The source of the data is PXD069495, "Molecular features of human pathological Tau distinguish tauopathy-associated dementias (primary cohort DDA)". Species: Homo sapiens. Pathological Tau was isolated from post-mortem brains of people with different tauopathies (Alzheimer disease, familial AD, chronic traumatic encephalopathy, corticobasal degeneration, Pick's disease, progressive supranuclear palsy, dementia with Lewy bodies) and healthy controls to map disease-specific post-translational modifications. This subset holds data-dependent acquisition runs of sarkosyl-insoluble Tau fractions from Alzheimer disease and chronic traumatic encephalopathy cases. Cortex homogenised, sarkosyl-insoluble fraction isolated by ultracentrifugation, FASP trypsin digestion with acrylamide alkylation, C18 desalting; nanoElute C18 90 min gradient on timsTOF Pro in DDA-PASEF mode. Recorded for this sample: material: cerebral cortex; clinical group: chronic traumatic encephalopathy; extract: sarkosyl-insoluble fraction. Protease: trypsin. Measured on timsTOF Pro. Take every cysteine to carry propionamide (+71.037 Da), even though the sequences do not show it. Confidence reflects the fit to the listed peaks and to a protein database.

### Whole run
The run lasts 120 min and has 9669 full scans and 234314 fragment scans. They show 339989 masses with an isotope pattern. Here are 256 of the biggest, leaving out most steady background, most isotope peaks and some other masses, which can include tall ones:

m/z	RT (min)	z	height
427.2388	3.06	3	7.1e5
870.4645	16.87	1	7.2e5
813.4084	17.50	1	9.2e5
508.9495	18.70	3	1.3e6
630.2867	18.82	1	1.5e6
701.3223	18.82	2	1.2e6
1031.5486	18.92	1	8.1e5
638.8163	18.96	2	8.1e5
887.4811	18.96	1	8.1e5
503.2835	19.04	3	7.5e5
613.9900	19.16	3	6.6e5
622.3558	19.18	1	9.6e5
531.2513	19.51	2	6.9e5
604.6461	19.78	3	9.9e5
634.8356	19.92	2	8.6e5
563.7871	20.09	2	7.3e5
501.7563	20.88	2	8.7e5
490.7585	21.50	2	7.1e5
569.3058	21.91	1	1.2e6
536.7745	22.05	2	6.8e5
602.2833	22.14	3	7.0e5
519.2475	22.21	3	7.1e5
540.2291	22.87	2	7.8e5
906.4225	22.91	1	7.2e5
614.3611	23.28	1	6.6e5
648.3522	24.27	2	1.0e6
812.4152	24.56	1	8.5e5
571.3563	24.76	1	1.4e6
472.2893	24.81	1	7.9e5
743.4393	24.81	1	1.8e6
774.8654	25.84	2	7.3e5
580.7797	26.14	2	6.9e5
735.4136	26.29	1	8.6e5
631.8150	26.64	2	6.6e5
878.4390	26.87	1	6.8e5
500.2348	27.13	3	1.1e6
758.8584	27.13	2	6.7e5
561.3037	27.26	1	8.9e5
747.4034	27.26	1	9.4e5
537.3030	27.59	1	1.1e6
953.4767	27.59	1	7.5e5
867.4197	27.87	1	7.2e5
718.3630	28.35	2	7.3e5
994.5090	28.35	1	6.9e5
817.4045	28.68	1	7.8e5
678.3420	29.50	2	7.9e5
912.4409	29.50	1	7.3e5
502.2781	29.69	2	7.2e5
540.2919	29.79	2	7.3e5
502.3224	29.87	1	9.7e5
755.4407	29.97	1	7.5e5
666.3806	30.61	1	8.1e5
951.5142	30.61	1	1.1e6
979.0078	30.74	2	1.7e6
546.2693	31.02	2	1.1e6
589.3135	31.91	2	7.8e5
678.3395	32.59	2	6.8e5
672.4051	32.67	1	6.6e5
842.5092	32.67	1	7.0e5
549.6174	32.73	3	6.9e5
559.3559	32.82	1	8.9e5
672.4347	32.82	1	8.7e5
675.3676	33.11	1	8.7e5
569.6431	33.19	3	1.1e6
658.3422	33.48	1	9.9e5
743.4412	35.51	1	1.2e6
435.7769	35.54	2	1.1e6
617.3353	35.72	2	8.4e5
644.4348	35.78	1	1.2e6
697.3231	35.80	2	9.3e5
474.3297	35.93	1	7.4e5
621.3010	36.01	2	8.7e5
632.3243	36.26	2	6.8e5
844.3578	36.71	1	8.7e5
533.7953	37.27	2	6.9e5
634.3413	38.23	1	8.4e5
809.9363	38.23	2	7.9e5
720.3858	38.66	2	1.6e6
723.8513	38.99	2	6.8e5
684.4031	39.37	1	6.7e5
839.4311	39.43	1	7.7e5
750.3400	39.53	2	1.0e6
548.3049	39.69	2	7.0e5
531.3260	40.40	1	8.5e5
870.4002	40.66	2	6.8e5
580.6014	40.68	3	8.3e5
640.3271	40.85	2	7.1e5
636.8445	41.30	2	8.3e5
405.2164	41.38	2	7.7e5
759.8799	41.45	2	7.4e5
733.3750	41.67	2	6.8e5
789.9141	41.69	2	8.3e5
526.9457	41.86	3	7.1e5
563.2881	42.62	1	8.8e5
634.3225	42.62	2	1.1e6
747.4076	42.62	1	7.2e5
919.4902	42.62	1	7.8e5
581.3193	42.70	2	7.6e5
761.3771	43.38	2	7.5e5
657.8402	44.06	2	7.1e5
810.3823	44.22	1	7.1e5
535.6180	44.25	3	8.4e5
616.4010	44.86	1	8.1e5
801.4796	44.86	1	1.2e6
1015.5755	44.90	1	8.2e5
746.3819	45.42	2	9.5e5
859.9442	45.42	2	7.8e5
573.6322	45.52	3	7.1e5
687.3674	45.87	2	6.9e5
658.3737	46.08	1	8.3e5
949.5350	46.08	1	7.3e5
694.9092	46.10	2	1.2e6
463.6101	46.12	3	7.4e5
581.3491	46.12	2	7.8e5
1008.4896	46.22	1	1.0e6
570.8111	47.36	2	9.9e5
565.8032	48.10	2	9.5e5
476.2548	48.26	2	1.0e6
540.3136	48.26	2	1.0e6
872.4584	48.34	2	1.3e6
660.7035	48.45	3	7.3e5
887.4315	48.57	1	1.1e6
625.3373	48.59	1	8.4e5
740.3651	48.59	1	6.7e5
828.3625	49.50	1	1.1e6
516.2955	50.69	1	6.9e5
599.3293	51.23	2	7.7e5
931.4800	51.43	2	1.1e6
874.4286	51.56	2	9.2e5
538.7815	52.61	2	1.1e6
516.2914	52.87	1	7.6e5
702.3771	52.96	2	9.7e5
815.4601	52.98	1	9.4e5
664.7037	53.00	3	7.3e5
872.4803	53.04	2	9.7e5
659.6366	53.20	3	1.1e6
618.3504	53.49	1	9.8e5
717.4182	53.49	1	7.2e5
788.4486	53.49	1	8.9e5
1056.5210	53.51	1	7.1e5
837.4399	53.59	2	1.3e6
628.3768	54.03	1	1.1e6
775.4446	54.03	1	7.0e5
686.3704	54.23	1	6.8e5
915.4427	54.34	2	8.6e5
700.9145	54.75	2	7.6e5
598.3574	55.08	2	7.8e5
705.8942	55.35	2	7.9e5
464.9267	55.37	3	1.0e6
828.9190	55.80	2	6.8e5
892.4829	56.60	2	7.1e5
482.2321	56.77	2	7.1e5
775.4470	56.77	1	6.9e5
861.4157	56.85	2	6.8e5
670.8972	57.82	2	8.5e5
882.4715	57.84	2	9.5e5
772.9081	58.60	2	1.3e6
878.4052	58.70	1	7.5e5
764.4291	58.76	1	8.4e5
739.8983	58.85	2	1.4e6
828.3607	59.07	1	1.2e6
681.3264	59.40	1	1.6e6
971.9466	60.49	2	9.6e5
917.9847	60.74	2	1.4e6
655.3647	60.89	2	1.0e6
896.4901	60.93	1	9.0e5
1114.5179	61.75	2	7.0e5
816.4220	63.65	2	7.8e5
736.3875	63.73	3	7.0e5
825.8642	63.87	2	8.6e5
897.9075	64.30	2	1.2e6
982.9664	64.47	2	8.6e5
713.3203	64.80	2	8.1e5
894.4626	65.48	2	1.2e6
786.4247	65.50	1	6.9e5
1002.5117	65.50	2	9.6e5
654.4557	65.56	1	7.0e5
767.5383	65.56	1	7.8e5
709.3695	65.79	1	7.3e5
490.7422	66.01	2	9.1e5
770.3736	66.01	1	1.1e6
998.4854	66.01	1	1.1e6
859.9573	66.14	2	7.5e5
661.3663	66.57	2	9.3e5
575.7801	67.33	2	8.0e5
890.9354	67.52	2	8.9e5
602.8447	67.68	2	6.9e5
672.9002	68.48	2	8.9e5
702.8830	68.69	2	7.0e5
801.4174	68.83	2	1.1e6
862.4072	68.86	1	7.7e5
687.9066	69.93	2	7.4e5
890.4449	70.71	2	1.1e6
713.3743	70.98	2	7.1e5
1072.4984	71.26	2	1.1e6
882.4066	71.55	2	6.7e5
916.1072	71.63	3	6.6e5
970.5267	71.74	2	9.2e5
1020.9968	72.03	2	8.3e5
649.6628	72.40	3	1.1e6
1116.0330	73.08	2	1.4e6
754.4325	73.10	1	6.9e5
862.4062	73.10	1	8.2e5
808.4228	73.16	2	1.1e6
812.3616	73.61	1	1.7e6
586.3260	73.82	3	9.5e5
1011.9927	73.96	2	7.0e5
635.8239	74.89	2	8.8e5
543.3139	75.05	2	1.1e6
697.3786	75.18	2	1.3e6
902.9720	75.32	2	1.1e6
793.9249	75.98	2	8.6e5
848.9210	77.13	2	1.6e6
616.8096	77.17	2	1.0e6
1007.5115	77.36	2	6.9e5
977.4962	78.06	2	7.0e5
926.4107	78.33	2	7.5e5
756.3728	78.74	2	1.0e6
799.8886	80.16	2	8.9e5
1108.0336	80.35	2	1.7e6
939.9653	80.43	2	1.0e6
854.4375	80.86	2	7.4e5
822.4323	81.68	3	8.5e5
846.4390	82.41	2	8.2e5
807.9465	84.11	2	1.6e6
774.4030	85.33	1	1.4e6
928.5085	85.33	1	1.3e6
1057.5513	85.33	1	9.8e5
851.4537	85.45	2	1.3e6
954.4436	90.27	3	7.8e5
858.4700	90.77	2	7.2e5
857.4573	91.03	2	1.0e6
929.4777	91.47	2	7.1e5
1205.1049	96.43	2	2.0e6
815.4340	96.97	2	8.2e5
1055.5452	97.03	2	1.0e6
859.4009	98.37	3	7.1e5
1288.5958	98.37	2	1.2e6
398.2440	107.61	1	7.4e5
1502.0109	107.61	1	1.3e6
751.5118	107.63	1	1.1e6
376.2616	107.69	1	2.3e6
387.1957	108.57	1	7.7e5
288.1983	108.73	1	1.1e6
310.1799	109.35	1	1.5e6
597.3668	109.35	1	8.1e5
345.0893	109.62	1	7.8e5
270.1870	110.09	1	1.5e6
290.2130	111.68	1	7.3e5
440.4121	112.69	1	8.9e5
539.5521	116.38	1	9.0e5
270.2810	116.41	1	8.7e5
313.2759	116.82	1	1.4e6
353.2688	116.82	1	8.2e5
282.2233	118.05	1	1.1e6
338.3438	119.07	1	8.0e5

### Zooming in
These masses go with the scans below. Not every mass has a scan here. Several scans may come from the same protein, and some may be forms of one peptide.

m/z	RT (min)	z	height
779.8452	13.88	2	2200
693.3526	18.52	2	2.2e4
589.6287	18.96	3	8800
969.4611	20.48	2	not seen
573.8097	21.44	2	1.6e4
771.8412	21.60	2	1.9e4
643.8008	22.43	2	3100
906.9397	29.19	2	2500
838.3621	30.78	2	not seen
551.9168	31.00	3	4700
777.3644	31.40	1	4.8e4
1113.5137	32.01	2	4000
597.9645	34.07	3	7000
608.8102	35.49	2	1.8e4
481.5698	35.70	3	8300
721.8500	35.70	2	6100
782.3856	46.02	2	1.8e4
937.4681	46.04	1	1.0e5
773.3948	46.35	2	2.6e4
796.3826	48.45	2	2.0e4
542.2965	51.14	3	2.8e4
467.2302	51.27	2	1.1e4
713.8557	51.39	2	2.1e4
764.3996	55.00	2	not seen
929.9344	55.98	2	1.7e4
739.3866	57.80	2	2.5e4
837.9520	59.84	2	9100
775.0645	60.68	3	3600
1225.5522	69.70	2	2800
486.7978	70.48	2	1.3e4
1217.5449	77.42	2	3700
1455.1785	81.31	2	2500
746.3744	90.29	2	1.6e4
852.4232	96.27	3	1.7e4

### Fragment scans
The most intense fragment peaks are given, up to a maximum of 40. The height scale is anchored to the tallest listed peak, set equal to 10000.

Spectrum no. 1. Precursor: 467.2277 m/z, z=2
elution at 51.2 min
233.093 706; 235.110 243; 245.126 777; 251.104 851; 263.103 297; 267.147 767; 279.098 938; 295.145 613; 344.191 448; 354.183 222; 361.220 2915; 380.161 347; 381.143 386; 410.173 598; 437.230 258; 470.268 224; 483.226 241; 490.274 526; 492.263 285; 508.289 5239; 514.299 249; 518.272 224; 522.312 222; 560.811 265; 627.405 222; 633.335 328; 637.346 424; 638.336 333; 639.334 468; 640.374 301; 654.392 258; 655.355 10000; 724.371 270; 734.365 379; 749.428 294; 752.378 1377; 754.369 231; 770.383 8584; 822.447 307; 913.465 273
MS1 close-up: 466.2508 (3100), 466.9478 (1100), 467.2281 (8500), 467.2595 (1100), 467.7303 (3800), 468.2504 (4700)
Proposed peptides:
1. YDFFVSR (99%)
What each peak is:
ion	m/z
y_5	655.355
y_6	770.383
y_4	508.289
y_3	361.220
y_6-H2O	752.378
b_2	279.098
a_2	251.104
y_2-NH3	245.126
internal FF-CO	267.147
internal FF	295.145
internal DFF	410.173
y_4-H2O	490.274
y_3-NH3	344.191
y_5-H2O	637.346
y_5-NH3	638.336
internal DF	263.103
internal DF-CO	235.110

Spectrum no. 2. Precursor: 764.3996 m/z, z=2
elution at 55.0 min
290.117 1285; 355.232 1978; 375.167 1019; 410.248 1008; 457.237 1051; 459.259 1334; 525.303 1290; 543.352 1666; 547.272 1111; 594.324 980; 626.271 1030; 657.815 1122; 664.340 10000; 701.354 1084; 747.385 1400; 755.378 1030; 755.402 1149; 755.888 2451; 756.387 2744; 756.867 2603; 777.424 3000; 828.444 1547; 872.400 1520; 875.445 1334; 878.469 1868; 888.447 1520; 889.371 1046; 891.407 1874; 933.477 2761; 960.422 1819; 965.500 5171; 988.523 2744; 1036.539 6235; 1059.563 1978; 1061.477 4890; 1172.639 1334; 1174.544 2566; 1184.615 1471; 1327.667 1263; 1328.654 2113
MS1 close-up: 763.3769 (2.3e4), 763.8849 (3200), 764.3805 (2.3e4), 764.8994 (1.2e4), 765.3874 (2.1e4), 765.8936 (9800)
Proposed peptides:
1. TVGSFASTLPTYQR (90%)
What each peak is:
ion	m/z
y_5	664.340
y_9	1036.539
y_8	965.500
y_6	777.424
y_7	878.469
y_12	1327.667

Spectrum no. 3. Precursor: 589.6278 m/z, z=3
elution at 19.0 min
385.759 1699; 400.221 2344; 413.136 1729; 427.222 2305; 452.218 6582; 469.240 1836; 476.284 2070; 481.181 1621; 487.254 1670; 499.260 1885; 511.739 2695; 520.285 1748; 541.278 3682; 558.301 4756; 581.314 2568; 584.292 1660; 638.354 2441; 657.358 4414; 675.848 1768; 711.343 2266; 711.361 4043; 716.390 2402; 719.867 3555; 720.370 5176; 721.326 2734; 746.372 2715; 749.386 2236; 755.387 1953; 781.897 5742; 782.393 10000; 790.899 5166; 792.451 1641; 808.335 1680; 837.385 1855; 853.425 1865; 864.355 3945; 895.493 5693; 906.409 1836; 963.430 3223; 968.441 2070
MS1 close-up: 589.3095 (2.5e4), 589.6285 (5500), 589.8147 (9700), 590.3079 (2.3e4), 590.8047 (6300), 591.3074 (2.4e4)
Proposed peptides:
1. GEAAAERPGEAAVASSPS[Dehydrated]K (20%)
2. GEAAAERPGEAAVASS[Dehydrated]PSK (15%)
The doubt is over which residue is modified.
What each peak is, assuming the first:
ion	m/z
b_8	782.393
y_17-H2O++	781.897
y_15++ isotope	720.370
y_17++	790.899
y_7	657.358
y_8-NH3	711.361
y_15++	719.867
y_16-H2O++	746.372
b_11-NH3++	511.739
y_4	400.221
b_10	968.441
y_16++	755.387
y_5-H2O	469.240
y_14-NH3++	675.848
y_5	487.254

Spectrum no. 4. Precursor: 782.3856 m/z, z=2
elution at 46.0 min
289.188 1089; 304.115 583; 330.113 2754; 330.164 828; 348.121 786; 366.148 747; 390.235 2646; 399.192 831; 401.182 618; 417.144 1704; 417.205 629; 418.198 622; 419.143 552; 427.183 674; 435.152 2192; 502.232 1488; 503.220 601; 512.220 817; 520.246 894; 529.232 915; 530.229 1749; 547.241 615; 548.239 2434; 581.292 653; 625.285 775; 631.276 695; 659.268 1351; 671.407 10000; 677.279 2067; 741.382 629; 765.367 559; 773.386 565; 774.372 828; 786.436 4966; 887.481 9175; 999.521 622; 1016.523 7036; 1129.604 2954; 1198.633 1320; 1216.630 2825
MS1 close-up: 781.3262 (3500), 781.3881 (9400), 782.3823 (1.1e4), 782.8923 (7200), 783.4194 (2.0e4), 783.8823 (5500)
Proposed peptides:
1. MSESLETDPAITAAK (99%)
What each peak is:
ion	m/z
y_7	671.407
y_9	887.481
y_10	1016.523
y_8	786.436
y_11	1129.604
y_12	1216.630
b_3-H2O	330.113
y_4	390.235
b_5	548.239
b_4	435.152
b_6	677.279
b_5-H2O	530.229
b_4-H2O	417.144
b_6-H2O	659.268
y_12-H2O	1198.633
y_3	289.188
a_5	520.246
internal ESL	330.164
b_3	348.121
internal SES	304.115
p-H2O++	773.386

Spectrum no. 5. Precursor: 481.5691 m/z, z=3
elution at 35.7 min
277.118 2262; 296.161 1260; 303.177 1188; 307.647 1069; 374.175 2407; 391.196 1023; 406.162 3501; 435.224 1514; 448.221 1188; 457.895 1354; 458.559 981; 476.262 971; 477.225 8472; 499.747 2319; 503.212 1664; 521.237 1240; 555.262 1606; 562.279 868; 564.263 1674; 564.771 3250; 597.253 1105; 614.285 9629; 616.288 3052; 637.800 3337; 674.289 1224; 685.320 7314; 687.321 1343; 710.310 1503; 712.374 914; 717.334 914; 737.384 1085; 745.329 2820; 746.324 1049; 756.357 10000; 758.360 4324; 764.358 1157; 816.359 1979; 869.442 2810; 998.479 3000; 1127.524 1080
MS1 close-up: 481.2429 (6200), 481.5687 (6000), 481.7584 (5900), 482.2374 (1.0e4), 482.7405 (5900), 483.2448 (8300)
Proposed peptides:
1. APFEEIAAHCGAR (99%)
What each peak is:
ion	m/z
y_7	756.357
y_5	614.285
y_4	477.225
y_6	685.320
b_7	758.360
internal FEE	406.162
y_11++	637.800
y_9	998.479
y_8	869.442
y_9++	499.747
internal FE	277.118
y_10++	564.263
internal PFEE	503.212
y_10-H2O++	555.262
y_8++	435.224
y_3	303.177
y_5-NH3	597.253
y_10	1127.524
y_5++	307.647

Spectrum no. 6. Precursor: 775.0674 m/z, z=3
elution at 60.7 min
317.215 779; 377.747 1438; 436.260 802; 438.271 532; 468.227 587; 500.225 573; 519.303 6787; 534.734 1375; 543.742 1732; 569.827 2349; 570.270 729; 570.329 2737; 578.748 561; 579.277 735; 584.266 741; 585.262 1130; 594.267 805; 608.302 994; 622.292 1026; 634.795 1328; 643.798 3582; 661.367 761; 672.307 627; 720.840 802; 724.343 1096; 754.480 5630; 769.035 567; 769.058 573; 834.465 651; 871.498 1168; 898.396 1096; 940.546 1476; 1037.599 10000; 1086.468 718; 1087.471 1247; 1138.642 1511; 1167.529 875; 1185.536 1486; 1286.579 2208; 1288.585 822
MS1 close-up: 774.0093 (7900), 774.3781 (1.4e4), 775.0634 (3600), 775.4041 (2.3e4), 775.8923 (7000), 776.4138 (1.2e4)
Proposed peptides:
1. IEGCHICTSVTPGEPQVLLGK (99%)
What each peak is:
ion	m/z
y_10	1037.599
y_10++	519.303
y_7	754.480
b_11++	643.798
y_11++ isotope	570.329
y_11++	569.827
b_11	1286.579
b_9++	543.742
y_11	1138.642
b_10	1185.536
y_9	940.546
y_7++	377.747
b_9-H2O++	534.734
b_11-H2O++	634.795
b_6	724.343
b_7	898.396
internal PGEPQV	608.302
b_10-H2O	1167.529
b_13++	720.840
y_3	317.215
b_10-H2O++	584.266
b_9	1086.468
b_8++	500.225
p-H2O+++	769.058
internal PQVL	438.271

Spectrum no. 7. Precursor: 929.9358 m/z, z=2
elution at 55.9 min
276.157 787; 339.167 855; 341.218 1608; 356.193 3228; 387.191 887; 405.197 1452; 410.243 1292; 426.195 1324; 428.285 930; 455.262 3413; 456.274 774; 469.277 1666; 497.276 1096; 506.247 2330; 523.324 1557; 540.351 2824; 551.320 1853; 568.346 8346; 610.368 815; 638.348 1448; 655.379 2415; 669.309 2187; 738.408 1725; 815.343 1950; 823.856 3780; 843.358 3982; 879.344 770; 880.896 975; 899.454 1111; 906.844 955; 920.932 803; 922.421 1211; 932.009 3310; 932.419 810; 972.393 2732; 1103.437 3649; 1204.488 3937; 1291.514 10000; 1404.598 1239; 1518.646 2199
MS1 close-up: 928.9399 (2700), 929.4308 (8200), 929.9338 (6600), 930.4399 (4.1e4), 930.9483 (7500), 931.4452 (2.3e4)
Proposed peptides:
1. VLQNLSTMECYTEEK (99%)
What each peak is:
ion	m/z
y_10	1291.514
b_5	568.346
y_6	843.358
y_9	1204.488
y_13++	823.856
y_8	1103.437
b_4	455.262
internal LQN	356.193
a_5	540.351
y_7	972.393
b_6	655.379
y_4	506.247
y_12	1518.646
y_5	669.309
y_13-NH3++	815.343
b_5-NH3	551.320
b_7-H2O	738.408
internal LQNL	469.277
b_3	341.218
y_3	405.197
b_6-NH3	638.348
y_11	1404.598
y_3-H2O	387.191
p-H2O++	920.932
y_2	276.157

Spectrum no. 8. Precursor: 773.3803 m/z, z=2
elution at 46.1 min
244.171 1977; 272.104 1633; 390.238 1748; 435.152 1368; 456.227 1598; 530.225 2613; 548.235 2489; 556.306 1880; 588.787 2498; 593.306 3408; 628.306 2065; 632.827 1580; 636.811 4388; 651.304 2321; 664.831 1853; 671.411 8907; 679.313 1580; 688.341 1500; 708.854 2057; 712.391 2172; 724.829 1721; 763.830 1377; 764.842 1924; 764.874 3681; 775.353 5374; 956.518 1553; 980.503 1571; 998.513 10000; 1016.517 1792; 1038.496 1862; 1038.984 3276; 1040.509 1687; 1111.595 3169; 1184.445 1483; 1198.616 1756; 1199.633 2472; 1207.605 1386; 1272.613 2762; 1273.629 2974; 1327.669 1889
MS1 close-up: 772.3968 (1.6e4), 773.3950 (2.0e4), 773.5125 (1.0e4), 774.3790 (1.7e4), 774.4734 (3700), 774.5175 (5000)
Proposed peptides:
1. MSESLET[Dehydrated]DPAITAAK (15%)
2. MSESLETD[Dehydrated]PAITAAK (10%)
3. MSESLE[Dehydrated]TDPAITAAK (10%)
The doubt is over which residue is modified.
What each peak is, assuming the first:
ion	m/z
y_10	998.513
y_7	671.411
p-NH3++	764.874
y_11	1111.595
b_5-H2O	530.225
b_5	548.235
y_13	1327.669
y_11++	556.306
y_12	1198.616
y_4	390.238
y_10-H2O	980.503
b_4	435.152

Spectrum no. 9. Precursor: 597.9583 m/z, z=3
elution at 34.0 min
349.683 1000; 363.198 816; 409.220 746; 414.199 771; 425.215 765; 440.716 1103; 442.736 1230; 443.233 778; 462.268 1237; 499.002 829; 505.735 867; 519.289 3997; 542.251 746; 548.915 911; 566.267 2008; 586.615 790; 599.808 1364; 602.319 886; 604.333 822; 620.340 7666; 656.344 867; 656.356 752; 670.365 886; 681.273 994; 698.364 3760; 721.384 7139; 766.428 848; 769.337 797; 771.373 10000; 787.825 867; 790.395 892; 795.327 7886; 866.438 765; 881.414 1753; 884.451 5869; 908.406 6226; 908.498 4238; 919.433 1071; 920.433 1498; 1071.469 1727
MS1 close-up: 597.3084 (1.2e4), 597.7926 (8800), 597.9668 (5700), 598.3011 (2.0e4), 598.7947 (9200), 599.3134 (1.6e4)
Proposed peptides:
1. IHEDAN[Deamidated]GGIYTTGVTSR (95%)
What each peak is:
ion	m/z
y_15++	771.373
b_8	795.327
y_6	620.340
y_7	721.384
b_9	908.406
y_8	884.451
y_5	519.289
b_5	566.267
b_10	1071.469
y_4	462.268
b_6	681.273
y_6-H2O	602.319
y_3	363.198
y_8-H2O	866.438

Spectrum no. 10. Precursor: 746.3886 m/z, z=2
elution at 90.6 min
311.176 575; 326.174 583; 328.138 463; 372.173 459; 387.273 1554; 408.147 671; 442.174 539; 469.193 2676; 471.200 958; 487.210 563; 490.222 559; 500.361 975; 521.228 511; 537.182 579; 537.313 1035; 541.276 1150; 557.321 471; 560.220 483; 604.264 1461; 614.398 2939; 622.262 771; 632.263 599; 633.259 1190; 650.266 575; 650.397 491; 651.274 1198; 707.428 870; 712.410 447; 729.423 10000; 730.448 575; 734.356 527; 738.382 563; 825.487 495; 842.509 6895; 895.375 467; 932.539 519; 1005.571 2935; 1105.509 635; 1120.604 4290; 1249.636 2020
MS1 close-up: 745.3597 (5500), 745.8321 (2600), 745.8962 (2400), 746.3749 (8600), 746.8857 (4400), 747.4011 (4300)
Proposed peptides:
1. ELEDYIDNLLVR (99%)
What each peak is:
ion	m/z
y_6	729.423
y_7	842.509
y_9	1120.604
y_5	614.398
y_8	1005.571
b_4-H2O	469.193
y_10	1249.636
y_3	387.273
y_4	500.361
b_9	1105.509
b_5-H2O	632.263
b_5	650.266
b_4	487.210
internal LEDY	521.228
y_7-NH3	825.487
b_3	372.173
y_6-NH3	712.410

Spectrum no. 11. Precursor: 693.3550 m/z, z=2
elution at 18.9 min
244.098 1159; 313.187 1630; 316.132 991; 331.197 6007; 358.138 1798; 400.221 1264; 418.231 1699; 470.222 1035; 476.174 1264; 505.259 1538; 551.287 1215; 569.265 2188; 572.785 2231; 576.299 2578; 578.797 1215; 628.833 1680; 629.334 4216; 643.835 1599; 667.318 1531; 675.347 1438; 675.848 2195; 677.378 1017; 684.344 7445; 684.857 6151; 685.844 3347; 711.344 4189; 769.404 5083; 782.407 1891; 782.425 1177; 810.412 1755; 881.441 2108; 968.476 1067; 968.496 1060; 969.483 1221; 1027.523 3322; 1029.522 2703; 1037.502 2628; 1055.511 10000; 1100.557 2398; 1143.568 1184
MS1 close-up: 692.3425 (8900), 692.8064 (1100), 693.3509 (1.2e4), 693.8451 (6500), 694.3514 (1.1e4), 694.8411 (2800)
Proposed peptides:
1. ERPGEAAVASSPSK (99%)
What each peak is:
ion	m/z
b_11	1055.511
p-H2O++	684.344
y_3	331.197
b_7	711.344
b_11-H2O	1037.502
y_6	576.299
y_12	1100.557
b_5	569.265
b_9	881.441
b_8	810.412
y_4	418.231
y_13++	628.833
y_3-H2O	313.187
y_5	505.259
y_4-H2O	400.221
b_10 isotope	969.483
b_10	968.476

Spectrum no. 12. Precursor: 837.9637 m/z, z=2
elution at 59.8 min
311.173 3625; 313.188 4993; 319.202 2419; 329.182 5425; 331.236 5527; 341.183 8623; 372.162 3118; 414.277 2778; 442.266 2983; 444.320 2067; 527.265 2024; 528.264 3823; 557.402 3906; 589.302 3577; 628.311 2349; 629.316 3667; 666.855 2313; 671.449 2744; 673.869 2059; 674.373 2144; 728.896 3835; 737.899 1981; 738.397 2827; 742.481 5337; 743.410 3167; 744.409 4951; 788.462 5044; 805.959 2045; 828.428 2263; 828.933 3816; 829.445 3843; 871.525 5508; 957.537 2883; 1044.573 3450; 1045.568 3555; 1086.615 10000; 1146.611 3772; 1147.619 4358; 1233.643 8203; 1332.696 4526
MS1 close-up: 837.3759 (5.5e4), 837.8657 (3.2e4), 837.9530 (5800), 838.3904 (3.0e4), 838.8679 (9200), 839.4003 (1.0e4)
Proposed peptides:
1. VTQLM[Oxidation]SQEANLLLAK (99%)
What each peak is:
ion	m/z
y_10	1086.615
y_11	1233.643
y_3	331.236
y_8	871.525
b_3	329.182
y_7	742.481
y_5	557.402
p-NH3++	829.445
y_13-H2O++	728.896
b_3-H2O	311.173
b_5	589.302
b_4	442.266
y_13++ isotope	738.397
y_6	671.449
y_12++ isotope	674.373
y_4	444.320
y_12++	673.869
p-CH4SO++	805.959
y_13++	737.899

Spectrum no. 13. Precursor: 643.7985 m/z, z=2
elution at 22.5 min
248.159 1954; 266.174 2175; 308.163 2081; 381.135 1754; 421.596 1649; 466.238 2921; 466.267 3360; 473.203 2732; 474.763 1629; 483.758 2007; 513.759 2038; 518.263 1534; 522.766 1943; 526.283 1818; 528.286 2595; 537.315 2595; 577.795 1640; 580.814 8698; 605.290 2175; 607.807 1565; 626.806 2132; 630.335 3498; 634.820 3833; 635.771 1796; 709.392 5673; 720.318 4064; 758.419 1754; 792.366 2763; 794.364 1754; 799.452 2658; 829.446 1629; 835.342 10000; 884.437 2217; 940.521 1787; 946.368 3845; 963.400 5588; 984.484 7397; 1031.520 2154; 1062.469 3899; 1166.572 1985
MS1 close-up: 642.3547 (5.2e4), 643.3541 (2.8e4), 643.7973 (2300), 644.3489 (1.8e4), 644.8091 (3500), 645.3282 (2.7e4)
Proposed peptides:
1. CQTCTAAFATK (90%)
What each peak is:
ion	m/z
y_9	984.484
y_7	709.392
y_4	466.267
y_2	248.159

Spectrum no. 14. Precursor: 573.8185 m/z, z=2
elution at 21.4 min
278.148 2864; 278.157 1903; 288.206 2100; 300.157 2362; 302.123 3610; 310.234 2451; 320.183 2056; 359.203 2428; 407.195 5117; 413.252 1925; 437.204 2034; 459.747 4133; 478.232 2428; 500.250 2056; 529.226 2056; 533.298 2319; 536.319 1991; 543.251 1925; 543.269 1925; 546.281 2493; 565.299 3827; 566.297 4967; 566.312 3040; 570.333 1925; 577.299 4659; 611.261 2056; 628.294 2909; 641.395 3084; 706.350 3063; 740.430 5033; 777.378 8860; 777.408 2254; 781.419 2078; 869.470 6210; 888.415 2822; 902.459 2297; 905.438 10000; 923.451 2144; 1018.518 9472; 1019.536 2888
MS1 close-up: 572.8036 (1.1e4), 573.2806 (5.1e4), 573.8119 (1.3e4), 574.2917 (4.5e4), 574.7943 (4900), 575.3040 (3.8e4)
Proposed peptides:
1. KLQAEVAEMK (99%)
What each peak is:
ion	m/z
y_8	905.438
y_9	1018.518
y_7	777.378
b_8	869.470
y_3	407.195
b_7	740.430
y_5	577.299
p-NH3++	565.299
y_6	706.350
y_8-NH3	888.415
y_4	478.232
internal AEV	300.157
y_2	278.157

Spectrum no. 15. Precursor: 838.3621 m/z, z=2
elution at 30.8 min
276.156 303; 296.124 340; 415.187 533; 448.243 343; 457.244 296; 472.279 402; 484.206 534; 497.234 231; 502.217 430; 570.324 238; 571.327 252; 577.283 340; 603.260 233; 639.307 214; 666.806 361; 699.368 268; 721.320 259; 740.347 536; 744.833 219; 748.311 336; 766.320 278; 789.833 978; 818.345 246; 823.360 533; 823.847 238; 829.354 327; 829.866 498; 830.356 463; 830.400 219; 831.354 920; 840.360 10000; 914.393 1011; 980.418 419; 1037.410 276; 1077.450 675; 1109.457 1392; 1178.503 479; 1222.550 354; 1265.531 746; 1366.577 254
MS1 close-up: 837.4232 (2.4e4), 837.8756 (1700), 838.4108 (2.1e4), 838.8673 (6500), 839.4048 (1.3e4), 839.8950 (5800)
Proposed peptides:
1. GEPAAAAAPEAGASPVEK with an iron(III) ion in place of three protons (+52.911 Da); the site is not settled (35%)
What each peak is:
ion	m/z
y_4	472.279
p-H2O++	829.354
y_2	276.156
y_10	1037.410
b_6	497.234
b_8	639.307

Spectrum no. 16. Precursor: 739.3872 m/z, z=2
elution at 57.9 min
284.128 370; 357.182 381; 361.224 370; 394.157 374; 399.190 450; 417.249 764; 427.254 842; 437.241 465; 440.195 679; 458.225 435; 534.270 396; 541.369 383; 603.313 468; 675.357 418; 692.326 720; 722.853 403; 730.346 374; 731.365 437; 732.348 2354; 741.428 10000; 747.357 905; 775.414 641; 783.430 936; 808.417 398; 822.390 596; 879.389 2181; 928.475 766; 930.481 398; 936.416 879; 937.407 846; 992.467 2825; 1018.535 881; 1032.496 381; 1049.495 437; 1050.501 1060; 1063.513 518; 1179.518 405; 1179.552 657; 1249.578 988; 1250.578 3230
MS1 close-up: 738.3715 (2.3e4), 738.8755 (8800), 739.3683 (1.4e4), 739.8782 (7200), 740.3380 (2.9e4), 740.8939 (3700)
Proposed peptides:
1. LLSTALM[Oxidation]EDAEIR (99%)
What each peak is:
ion	m/z
y_8	992.467
y_6	732.348
y_7	879.389
y_8-CH4SO	928.475
y_3	417.249
y_7++	440.195
y_9	1063.513
y_5	603.313

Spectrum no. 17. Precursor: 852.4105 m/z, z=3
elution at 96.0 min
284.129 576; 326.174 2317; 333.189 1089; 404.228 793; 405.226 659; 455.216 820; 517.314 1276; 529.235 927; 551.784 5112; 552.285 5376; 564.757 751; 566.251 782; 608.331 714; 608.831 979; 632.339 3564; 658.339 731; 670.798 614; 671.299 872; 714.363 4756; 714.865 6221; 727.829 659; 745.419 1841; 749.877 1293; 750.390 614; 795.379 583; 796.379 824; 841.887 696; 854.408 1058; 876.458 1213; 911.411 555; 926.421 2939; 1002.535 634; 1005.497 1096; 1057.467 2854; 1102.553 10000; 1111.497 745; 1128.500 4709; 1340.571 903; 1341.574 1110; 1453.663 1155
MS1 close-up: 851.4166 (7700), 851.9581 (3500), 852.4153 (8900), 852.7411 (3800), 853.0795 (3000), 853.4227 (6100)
Proposed peptides:
1. VANCSLGTATIISENLNNEVM[Oxidation]M[Oxidation]K (60%)
What each peak is:
ion	m/z
b_11	1102.553
y_12	1453.663
y_11 isotope	1341.574
y_18++	1005.497
y_11	1340.571
y_11++ isotope	671.299
y_11++	670.798

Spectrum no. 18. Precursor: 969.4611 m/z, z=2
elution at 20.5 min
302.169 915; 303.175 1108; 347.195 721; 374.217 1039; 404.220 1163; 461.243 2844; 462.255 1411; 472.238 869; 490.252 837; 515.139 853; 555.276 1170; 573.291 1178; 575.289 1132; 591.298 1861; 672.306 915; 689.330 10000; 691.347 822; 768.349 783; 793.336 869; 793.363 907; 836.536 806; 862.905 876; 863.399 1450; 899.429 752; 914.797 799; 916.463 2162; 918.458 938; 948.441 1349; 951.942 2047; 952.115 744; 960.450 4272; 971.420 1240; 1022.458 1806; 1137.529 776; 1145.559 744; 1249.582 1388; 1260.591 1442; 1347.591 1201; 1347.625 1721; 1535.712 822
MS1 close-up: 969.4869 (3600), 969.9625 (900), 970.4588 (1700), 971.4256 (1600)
Proposed peptides:
1. LTSTSTSDTQNINNSAQR (99%)
What each peak is:
ion	m/z
y_6	689.330
p-H2O++	960.450
y_4	461.243
y_8	916.463
b_6	591.298
b_10	1022.458
y_12	1347.625
y_11	1260.591
a_5	462.255
b_12	1249.582
y_10++	573.291
y_5	575.289
y_2	303.175
y_3	374.217
b_3	302.169
y_6-NH3	672.306
b_8	793.363
b_5-H2O	472.238
b_5	490.252
y_14	1535.712
y_14++	768.349
y_8-NH3	899.429
y_10	1145.559

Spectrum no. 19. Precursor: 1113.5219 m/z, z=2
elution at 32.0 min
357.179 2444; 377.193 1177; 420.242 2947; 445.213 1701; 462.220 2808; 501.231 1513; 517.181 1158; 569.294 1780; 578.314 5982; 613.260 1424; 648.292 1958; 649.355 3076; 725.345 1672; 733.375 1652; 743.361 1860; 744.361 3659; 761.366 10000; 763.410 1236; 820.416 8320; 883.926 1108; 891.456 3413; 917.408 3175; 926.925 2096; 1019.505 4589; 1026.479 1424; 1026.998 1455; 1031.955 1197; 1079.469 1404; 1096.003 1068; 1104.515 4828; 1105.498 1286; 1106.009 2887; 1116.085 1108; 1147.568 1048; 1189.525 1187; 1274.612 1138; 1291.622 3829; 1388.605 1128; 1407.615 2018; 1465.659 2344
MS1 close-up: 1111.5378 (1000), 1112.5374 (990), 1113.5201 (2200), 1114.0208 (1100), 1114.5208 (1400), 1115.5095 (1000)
Proposed peptides:
1. SSSISGEICGSQQAGGGAGTTTAK (99%)
What each peak is:
ion	m/z
b_8	761.366
y_10	820.416
y_6	578.314
p-H2O++	1104.515
y_12	1019.505
y_15	1291.622
y_11	891.456
b_9-H2O	917.408
y_7	649.355
y_4	420.242
b_5	462.220
b_4-H2O	357.179
y_16	1465.659
b_7	648.292
b_8-H2O	743.361
a_8	733.375
b_6-H2O	501.231
y_22++	1026.479
b_11	1079.469
y_9	763.410
b_12-H2O	1189.525
y_15-NH3	1274.612
b_14-H2O	1388.605
y_13	1147.568

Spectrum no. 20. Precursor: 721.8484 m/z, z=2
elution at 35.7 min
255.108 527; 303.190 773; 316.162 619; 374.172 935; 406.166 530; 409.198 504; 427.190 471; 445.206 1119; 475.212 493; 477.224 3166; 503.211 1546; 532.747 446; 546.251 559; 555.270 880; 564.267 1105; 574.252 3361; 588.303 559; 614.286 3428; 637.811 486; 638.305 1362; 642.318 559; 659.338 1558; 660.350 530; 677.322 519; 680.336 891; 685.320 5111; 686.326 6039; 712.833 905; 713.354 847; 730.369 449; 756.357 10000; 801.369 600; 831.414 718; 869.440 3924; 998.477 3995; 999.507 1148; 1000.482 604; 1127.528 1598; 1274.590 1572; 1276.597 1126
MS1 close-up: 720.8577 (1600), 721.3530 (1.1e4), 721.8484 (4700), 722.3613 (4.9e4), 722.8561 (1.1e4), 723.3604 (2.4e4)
Same neutral mass as scan 5, at another charge and at about the same time. Recurring here: that scan's y_4, y_5, y_6, y_7, y_8, y_9, y_10 and y_10++.
Proposed peptides:
1. APFEEIAAHCGAR (99%)
What each peak is:
ion	m/z
y_7	756.357
y_12++	686.326
y_6	685.320
y_9	998.477
y_8	869.440
y_5	614.286
b_5	574.252
y_4	477.224
y_10	1127.528
y_11	1274.590
internal PFEE	503.211
b_4	445.206
y_10++	564.267
internal PFE	374.172
p-H2O++	712.833
y_10-H2O++	555.270
b_3	316.162
y_12-H2O++	677.322

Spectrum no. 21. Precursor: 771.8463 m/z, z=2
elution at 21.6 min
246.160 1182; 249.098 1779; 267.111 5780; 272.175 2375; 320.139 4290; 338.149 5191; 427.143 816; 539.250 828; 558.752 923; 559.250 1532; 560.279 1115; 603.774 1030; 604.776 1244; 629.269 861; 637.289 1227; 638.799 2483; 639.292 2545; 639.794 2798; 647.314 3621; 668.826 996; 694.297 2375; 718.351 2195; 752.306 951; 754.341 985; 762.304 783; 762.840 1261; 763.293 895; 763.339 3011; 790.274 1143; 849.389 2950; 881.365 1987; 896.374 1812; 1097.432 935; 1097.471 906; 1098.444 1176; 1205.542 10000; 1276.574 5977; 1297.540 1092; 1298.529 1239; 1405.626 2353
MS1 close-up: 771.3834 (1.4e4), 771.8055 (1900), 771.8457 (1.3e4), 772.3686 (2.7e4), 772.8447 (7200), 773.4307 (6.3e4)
Proposed peptides:
1. HEAPMQMASAQDAR (99%)
What each peak is:
ion	m/z
y_11	1205.542
y_12	1276.574
b_2	267.111
b_3	338.149
b_3-H2O	320.139
y_6	647.314
p-NH3++	763.339
y_8	849.389
y_12++	638.799
b_6	694.297
y_13	1405.626
y_7	718.351
b_8	896.374
b_2-H2O	249.098
p-H2O++	762.840
y_2	246.160
y_5	560.279
b_12	1297.540

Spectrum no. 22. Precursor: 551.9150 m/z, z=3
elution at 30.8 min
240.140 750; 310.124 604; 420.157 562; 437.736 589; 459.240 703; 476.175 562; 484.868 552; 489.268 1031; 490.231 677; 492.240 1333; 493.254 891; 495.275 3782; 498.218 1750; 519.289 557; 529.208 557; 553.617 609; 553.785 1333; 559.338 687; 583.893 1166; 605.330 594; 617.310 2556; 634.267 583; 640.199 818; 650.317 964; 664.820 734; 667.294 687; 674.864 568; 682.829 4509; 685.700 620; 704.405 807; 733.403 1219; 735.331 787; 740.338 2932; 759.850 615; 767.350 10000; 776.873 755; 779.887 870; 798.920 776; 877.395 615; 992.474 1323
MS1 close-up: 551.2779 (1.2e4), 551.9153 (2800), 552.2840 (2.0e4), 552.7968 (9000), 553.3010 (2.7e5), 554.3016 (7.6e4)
Proposed peptides:
1. CDMEDERVISTER (99%)
What each peak is:
ion	m/z
y_11++	682.829
y_8++	495.275
y_12++	740.338
y_10++	617.310
y_4	492.240
y_6	704.405
y_5	605.330

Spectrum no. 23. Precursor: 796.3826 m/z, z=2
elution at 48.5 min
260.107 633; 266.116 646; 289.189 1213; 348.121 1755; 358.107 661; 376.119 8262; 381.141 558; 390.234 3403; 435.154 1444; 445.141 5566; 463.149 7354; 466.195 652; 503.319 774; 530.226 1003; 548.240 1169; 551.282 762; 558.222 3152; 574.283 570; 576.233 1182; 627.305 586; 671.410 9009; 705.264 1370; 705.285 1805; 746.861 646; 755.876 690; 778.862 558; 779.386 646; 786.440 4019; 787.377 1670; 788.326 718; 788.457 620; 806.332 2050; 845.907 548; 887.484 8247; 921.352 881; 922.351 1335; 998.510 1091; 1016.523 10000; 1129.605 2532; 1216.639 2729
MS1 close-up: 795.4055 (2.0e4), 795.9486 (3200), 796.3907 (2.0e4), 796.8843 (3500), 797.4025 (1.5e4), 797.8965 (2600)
Relative to scan 4, this peptide measures about 27.99 Da heavier. Shared peaks include that scan's y_3, y_4, y_7, y_8, y_9, y_10, y_11 and y_12. Shifted by that mass: scan 4's b_3 to 376.119, b_4 to 463.149, b_5 to 576.233, b_6 to 705.285.
Proposed peptides:
1. [Formyl]-MSESLETDPAITAAK (90%)
What each peak is:
ion	m/z
y_10	1016.523
y_7	671.410
b_3	376.119
y_9	887.484
b_4	463.149
b_4-H2O	445.141
y_8	786.440
y_4	390.234
b_5-H2O	558.222
y_12	1216.639
y_11	1129.605
b_7	806.332
b_6	705.285
a_3	348.121
p-H2O++	787.377
a_4	435.154
y_3	289.189
b_5	576.233
a_5	548.240
y_10-H2O	998.510
b_8	921.352
y_5	503.319
b_7-H2O	788.326
b_3-H2O	358.107

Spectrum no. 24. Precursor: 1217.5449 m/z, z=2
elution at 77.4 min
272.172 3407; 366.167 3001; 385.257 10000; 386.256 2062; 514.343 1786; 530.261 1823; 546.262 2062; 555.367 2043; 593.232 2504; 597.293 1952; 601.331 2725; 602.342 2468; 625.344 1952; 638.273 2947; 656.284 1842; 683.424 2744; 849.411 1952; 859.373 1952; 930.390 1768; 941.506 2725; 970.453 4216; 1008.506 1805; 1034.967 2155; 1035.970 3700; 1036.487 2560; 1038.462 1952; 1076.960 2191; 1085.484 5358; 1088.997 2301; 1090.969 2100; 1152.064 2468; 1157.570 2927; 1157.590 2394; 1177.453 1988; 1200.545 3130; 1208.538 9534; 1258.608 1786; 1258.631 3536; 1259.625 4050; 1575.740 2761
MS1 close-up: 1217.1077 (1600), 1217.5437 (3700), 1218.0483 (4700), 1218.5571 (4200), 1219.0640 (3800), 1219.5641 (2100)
Proposed peptides:
1. TYTMGTGFDMATSEEEQGIIPR (90%)
What each peak is:
ion	m/z
y_3	385.257
p-H2O++	1208.538
y_20++	1085.484
y_11 isotope	1259.625
y_11	1258.631
y_2	272.172
b_3	366.167
y_10	1157.570
y_14	1575.740
y_6	683.424
y_8	941.506
y_19++	1034.967
y_5	555.367
b_8	859.373

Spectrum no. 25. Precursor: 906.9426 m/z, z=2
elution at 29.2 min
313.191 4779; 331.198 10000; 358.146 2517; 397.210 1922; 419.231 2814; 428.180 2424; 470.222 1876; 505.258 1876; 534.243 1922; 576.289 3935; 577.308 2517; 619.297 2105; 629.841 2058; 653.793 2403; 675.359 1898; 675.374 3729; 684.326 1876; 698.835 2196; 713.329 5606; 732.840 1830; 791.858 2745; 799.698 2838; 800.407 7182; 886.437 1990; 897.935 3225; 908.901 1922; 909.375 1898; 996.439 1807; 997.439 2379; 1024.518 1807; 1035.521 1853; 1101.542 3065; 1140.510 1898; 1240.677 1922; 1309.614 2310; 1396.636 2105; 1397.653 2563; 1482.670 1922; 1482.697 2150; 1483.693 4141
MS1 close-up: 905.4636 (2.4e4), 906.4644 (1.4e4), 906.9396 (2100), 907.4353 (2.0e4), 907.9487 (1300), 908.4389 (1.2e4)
Proposed peptides: none found

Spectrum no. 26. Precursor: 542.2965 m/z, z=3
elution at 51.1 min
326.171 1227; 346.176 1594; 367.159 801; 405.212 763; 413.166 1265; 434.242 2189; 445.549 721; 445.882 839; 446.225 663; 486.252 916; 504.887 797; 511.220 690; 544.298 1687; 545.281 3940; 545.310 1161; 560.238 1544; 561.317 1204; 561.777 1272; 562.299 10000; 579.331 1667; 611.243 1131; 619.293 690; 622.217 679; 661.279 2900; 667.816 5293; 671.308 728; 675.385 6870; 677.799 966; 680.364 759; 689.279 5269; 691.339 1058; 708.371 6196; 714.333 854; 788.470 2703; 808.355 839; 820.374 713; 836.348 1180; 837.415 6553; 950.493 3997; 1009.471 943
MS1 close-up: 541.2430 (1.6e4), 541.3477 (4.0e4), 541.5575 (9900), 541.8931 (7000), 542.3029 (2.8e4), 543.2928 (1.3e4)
Proposed peptides:
1. LIHSQEELIQCLK (99%)
What each peak is:
ion	m/z
y_4	562.299
y_5	675.385
b_7	837.415
b_6	708.371
b_8	950.493
y_4-NH3	545.281
y_6	788.470
y_3	434.242
b_5	579.331
b_6-NH3++	346.176
b_5-H2O	561.317
b_6-NH3	691.339
b_7-NH3	820.374
Looks chimeric with: FPAEDEFPDLSAHNNHMAK, charge 4, m/z 543.25; its peaks: y_4 486.252, b_5 560.238, b_6 689.279, y_6 714.333, b_7 836.348

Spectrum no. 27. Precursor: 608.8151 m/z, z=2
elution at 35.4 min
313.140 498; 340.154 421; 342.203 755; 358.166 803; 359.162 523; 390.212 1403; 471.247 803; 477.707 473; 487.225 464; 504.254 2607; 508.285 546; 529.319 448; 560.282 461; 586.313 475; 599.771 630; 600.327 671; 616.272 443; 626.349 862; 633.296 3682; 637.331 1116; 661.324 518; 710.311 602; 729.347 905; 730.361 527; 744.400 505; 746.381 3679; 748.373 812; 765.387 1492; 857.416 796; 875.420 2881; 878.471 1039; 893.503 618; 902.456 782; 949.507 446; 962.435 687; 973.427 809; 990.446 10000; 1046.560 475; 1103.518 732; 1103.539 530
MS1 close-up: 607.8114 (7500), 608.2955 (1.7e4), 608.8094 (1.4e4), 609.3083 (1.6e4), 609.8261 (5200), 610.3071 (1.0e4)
Proposed peptides:
1. LIDELENSQR (99%)
What each peak is:
ion	m/z
y_8	990.446
y_5	633.296
y_6	746.381
y_7	875.420
y_4	504.254
y_3	390.212
y_6-NH3	729.347
y_8-NH3	973.427
b_4	471.247
y_7-H2O	857.416
b_3	342.203
y_9	1103.539
y_4-NH3	487.225
y_5-NH3	616.272
Looks chimeric with: NGPALQEAYVR, charge 2, m/z 609.32; its peaks: y_4 508.285, y_5 637.331, y_6 765.387, y_7 878.471, y_8 949.507, y_9 1046.560

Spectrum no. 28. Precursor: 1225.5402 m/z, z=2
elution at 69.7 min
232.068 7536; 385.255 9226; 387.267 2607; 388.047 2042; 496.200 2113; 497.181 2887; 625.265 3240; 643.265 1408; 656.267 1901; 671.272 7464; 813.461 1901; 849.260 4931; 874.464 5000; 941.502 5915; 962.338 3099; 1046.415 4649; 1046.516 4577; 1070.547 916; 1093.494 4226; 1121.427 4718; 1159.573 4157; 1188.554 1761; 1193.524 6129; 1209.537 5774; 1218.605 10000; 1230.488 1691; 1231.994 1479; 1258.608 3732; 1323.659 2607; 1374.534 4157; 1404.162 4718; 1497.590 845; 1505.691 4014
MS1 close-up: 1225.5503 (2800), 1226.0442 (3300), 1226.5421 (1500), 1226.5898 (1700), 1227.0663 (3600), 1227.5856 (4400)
Compared with scan 24, this peptide measures about 15.99 Da heavier. Recurring here: scan 24's y_3, y_8 and y_11. Moved by the same mass, divided by the ion's charge: that scan's y_20++ to 1093.494.
Proposed peptides:
1. TYTM[Oxidation]GTGFDMATSEEEQGIIPR (65%)
2. TYTMGTGFDM[Oxidation]ATSEEEQGIIPR (20%)
The doubt is over which residue is modified.
What each peak is, assuming the first:
ion	m/z
y_3	385.255
b_6	671.272
y_8	941.502
b_10	1121.427
y_20++	1093.494
y_11	1258.608
y_9	1070.547

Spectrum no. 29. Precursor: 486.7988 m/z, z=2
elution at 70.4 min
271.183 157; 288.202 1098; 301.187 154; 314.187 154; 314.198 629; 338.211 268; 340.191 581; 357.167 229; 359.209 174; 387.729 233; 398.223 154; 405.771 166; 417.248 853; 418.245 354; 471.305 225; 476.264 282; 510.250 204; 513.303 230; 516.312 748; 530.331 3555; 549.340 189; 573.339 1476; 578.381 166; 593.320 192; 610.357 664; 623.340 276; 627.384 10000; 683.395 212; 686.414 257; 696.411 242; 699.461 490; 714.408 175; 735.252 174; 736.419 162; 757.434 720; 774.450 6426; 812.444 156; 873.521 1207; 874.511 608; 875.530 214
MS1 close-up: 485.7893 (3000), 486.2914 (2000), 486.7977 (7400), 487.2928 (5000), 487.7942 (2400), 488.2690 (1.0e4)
Proposed peptides:
1. VVFPLELR (95%)
What each peak is:
ion	m/z
y_5	627.384
y_6	774.450
y_4	530.331
y_7	873.521
y_2	288.202
y_3	417.248
y_6-NH3	757.434
y_5-NH3	610.357
y_5++	314.198
y_6++	387.729
y_4-NH3	513.303

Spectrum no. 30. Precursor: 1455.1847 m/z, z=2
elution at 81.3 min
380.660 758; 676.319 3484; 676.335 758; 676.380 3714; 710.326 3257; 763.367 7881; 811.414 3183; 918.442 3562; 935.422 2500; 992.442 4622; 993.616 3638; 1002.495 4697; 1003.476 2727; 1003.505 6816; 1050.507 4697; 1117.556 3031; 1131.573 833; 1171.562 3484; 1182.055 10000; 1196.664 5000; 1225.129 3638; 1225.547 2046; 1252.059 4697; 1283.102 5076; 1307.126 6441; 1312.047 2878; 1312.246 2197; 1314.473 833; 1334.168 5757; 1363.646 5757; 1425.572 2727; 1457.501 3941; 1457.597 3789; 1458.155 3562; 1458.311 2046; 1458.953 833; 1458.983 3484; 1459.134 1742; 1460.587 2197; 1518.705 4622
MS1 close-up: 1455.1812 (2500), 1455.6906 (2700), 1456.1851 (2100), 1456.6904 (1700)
Proposed peptides:
1. SPYSLGASPAAPAFGGSPASSMEDASEVIR (60%)
What each peak is:
ion	m/z
b_8	763.367
b_11	1002.495
b_7	676.335

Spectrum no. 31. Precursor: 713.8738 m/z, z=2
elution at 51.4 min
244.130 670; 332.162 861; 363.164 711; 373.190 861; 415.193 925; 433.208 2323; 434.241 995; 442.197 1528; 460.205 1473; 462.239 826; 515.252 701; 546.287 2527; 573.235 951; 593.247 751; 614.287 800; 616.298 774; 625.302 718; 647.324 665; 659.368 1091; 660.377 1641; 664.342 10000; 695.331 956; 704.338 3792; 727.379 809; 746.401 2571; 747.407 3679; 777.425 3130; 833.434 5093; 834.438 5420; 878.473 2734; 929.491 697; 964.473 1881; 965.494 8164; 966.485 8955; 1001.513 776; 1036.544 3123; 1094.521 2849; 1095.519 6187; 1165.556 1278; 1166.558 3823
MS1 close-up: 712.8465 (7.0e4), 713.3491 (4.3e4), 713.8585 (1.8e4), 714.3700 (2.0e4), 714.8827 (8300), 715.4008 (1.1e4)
Relative to scan 2, this peptide measures about 101.05 Da lighter. Recurring here: scan 2's y_5, y_6, y_7 and y_9.
Proposed peptides:
1. VGSFASTLPTYQR (99%)
What each peak is:
ion	m/z
y_5	664.342
y_6	777.425
y_9	1036.544
y_7	878.473
a_5	434.241
b_4-H2O	373.190
b_5	462.239
internal GSFA	363.164
b_3	244.130

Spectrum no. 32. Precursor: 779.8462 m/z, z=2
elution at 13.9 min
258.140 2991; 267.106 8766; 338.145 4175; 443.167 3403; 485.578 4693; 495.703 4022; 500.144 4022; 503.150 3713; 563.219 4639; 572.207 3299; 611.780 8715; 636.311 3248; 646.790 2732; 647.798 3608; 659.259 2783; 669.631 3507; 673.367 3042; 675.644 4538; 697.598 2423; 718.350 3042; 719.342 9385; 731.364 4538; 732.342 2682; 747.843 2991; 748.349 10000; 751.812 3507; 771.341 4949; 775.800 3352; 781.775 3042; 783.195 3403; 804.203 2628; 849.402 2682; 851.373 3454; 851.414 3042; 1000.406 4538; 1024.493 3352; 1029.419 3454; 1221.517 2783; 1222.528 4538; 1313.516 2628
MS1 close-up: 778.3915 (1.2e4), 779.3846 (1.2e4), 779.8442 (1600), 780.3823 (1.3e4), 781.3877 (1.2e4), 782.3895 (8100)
Relative to scan 21, this peptide measures about 16.00 Da heavier. Shared peaks include scan 21's b_2, b_3, y_7 and y_8. Shifted by that mass, divided by the ion's charge: scan 21's b_12 to 1313.516, y_11 to 1221.517, y_12++ to 646.790.
Proposed peptides:
1. HEAPM[Oxidation]QMASAQDAR (75%)
2. HEAPMQM[Oxidation]ASAQDAR (15%)
The doubt is over which residue is modified.
What each peak is, assuming the first:
ion	m/z
b_2	267.106
p-NH3++	771.341
b_3	338.145
y_7	718.350
p-CH4SO++	747.843
y_11	1221.517
y_12++	646.790
y_8	849.402
b_12	1313.516

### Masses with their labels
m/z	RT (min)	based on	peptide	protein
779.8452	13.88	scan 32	HEAPM[Oxidation]QMASAQDAR (site uncertain)	RAB3C
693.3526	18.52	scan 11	ERPGEAAVASSPSK	MARCKS
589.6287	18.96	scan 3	GEAAAERPGEAAVASSPS[Dehydrated]K (only a guess)	MARCKS, if the peptide is right
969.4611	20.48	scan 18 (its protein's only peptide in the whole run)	LTSTSTSDTQNINNSAQR	FRS2 (rests on one peptide)
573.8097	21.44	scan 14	KLQAEVAEMK	KIF21B
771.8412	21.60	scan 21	HEAPMQMASAQDAR	RAB3C
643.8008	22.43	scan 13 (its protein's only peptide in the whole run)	CQTCTAAFATK	VEZF1 (rests on one peptide)
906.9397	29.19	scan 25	unknown	-
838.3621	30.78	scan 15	GEPAAAAAPEAGASPVEK and an iron(III) ion in place of three protons (+52.911 Da), position not fixed by the fragments (only a guess)	MARCKS, if the peptide is right
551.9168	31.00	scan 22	CDMEDERVISTER	RAB3C
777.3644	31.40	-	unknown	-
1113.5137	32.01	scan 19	SSSISGEICGSQQAGGGAGTTTAK	RIMS3
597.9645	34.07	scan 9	IHEDAN[Deamidated]GGIYTTGVTSR	KIF21B
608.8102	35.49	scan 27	LIDELENSQR	KIF21B
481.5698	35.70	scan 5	APFEEIAAHCGAR	EFR3B
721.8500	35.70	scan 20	APFEEIAAHCGAR	EFR3B
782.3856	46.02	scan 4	MSESLETDPAITAAK	RAB3C
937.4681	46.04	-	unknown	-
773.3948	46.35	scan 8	MSESLET[Dehydrated]DPAITAAK (only a guess)	RAB3C, if the peptide is right
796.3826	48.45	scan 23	[Formyl]-MSESLETDPAITAAK	RAB3C
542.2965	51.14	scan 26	LIHSQEELIQCLK	KIF21B
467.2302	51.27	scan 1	YDFFVSR	EFR3B (or a close relative)
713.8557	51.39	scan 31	VGSFASTLPTYQR	EFR3B
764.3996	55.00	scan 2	TVGSFASTLPTYQR	EFR3B
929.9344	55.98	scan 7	VLQNLSTMECYTEEK	KIF21B
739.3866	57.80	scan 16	LLSTALM[Oxidation]EDAEIR	EFR3B
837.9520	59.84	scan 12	VTQLM[Oxidation]SQEANLLLAK	KIF21B
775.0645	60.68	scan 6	IEGCHICTSVTPGEPQVLLGK	KIF21B
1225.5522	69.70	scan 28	TYTM[Oxidation]GTGFDMATSEEEQGIIPR (site uncertain)	KIF21B
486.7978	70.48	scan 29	VVFPLELR	USP12 (or a close relative)
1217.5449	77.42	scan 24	TYTMGTGFDMATSEEEQGIIPR	KIF21B
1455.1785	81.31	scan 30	SPYSLGASPAAPAFGGSPASSMEDASEVIR (uncertain)	KIF21B, if the peptide is right
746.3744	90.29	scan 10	ELEDYIDNLLVR	RAB11FIP1 (or a close relative)
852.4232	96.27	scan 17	VANCSLGTATIISENLNNEVM[Oxidation]M[Oxidation]K (uncertain)	RAB11FIP1, if the peptide is right

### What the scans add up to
- Scans 1, 2, 5, 16, 20 and 31: 5 peptides of Protein EFR3 homolog B (EFR3B, Q9Y2G0). These scans cover residues 139-145, 381-394, 459-471 and 754-766 of its 817 residues. 1 of the peptides could also come from a close relative.
- Scans 4, 21, 22, 23 and 32: 3 peptides of Ras-related protein Rab-3C (RAB3C, Q96E17). These scans cover residues 3-16, 145-157 and 195-209 of its 227 residues. Scan 8 may belong here too.
- Scans 6, 7, 9, 12, 14, 24, 26, 27 and 28: 8 peptides of Kinesin-like protein KIF21B (KIF21B, O75037). These scans cover residues 24-44, 94-115, 176-205, 452-466, 649-658, 688-702 and 747-756 of its 1637 residues. Scan 30 may belong here too.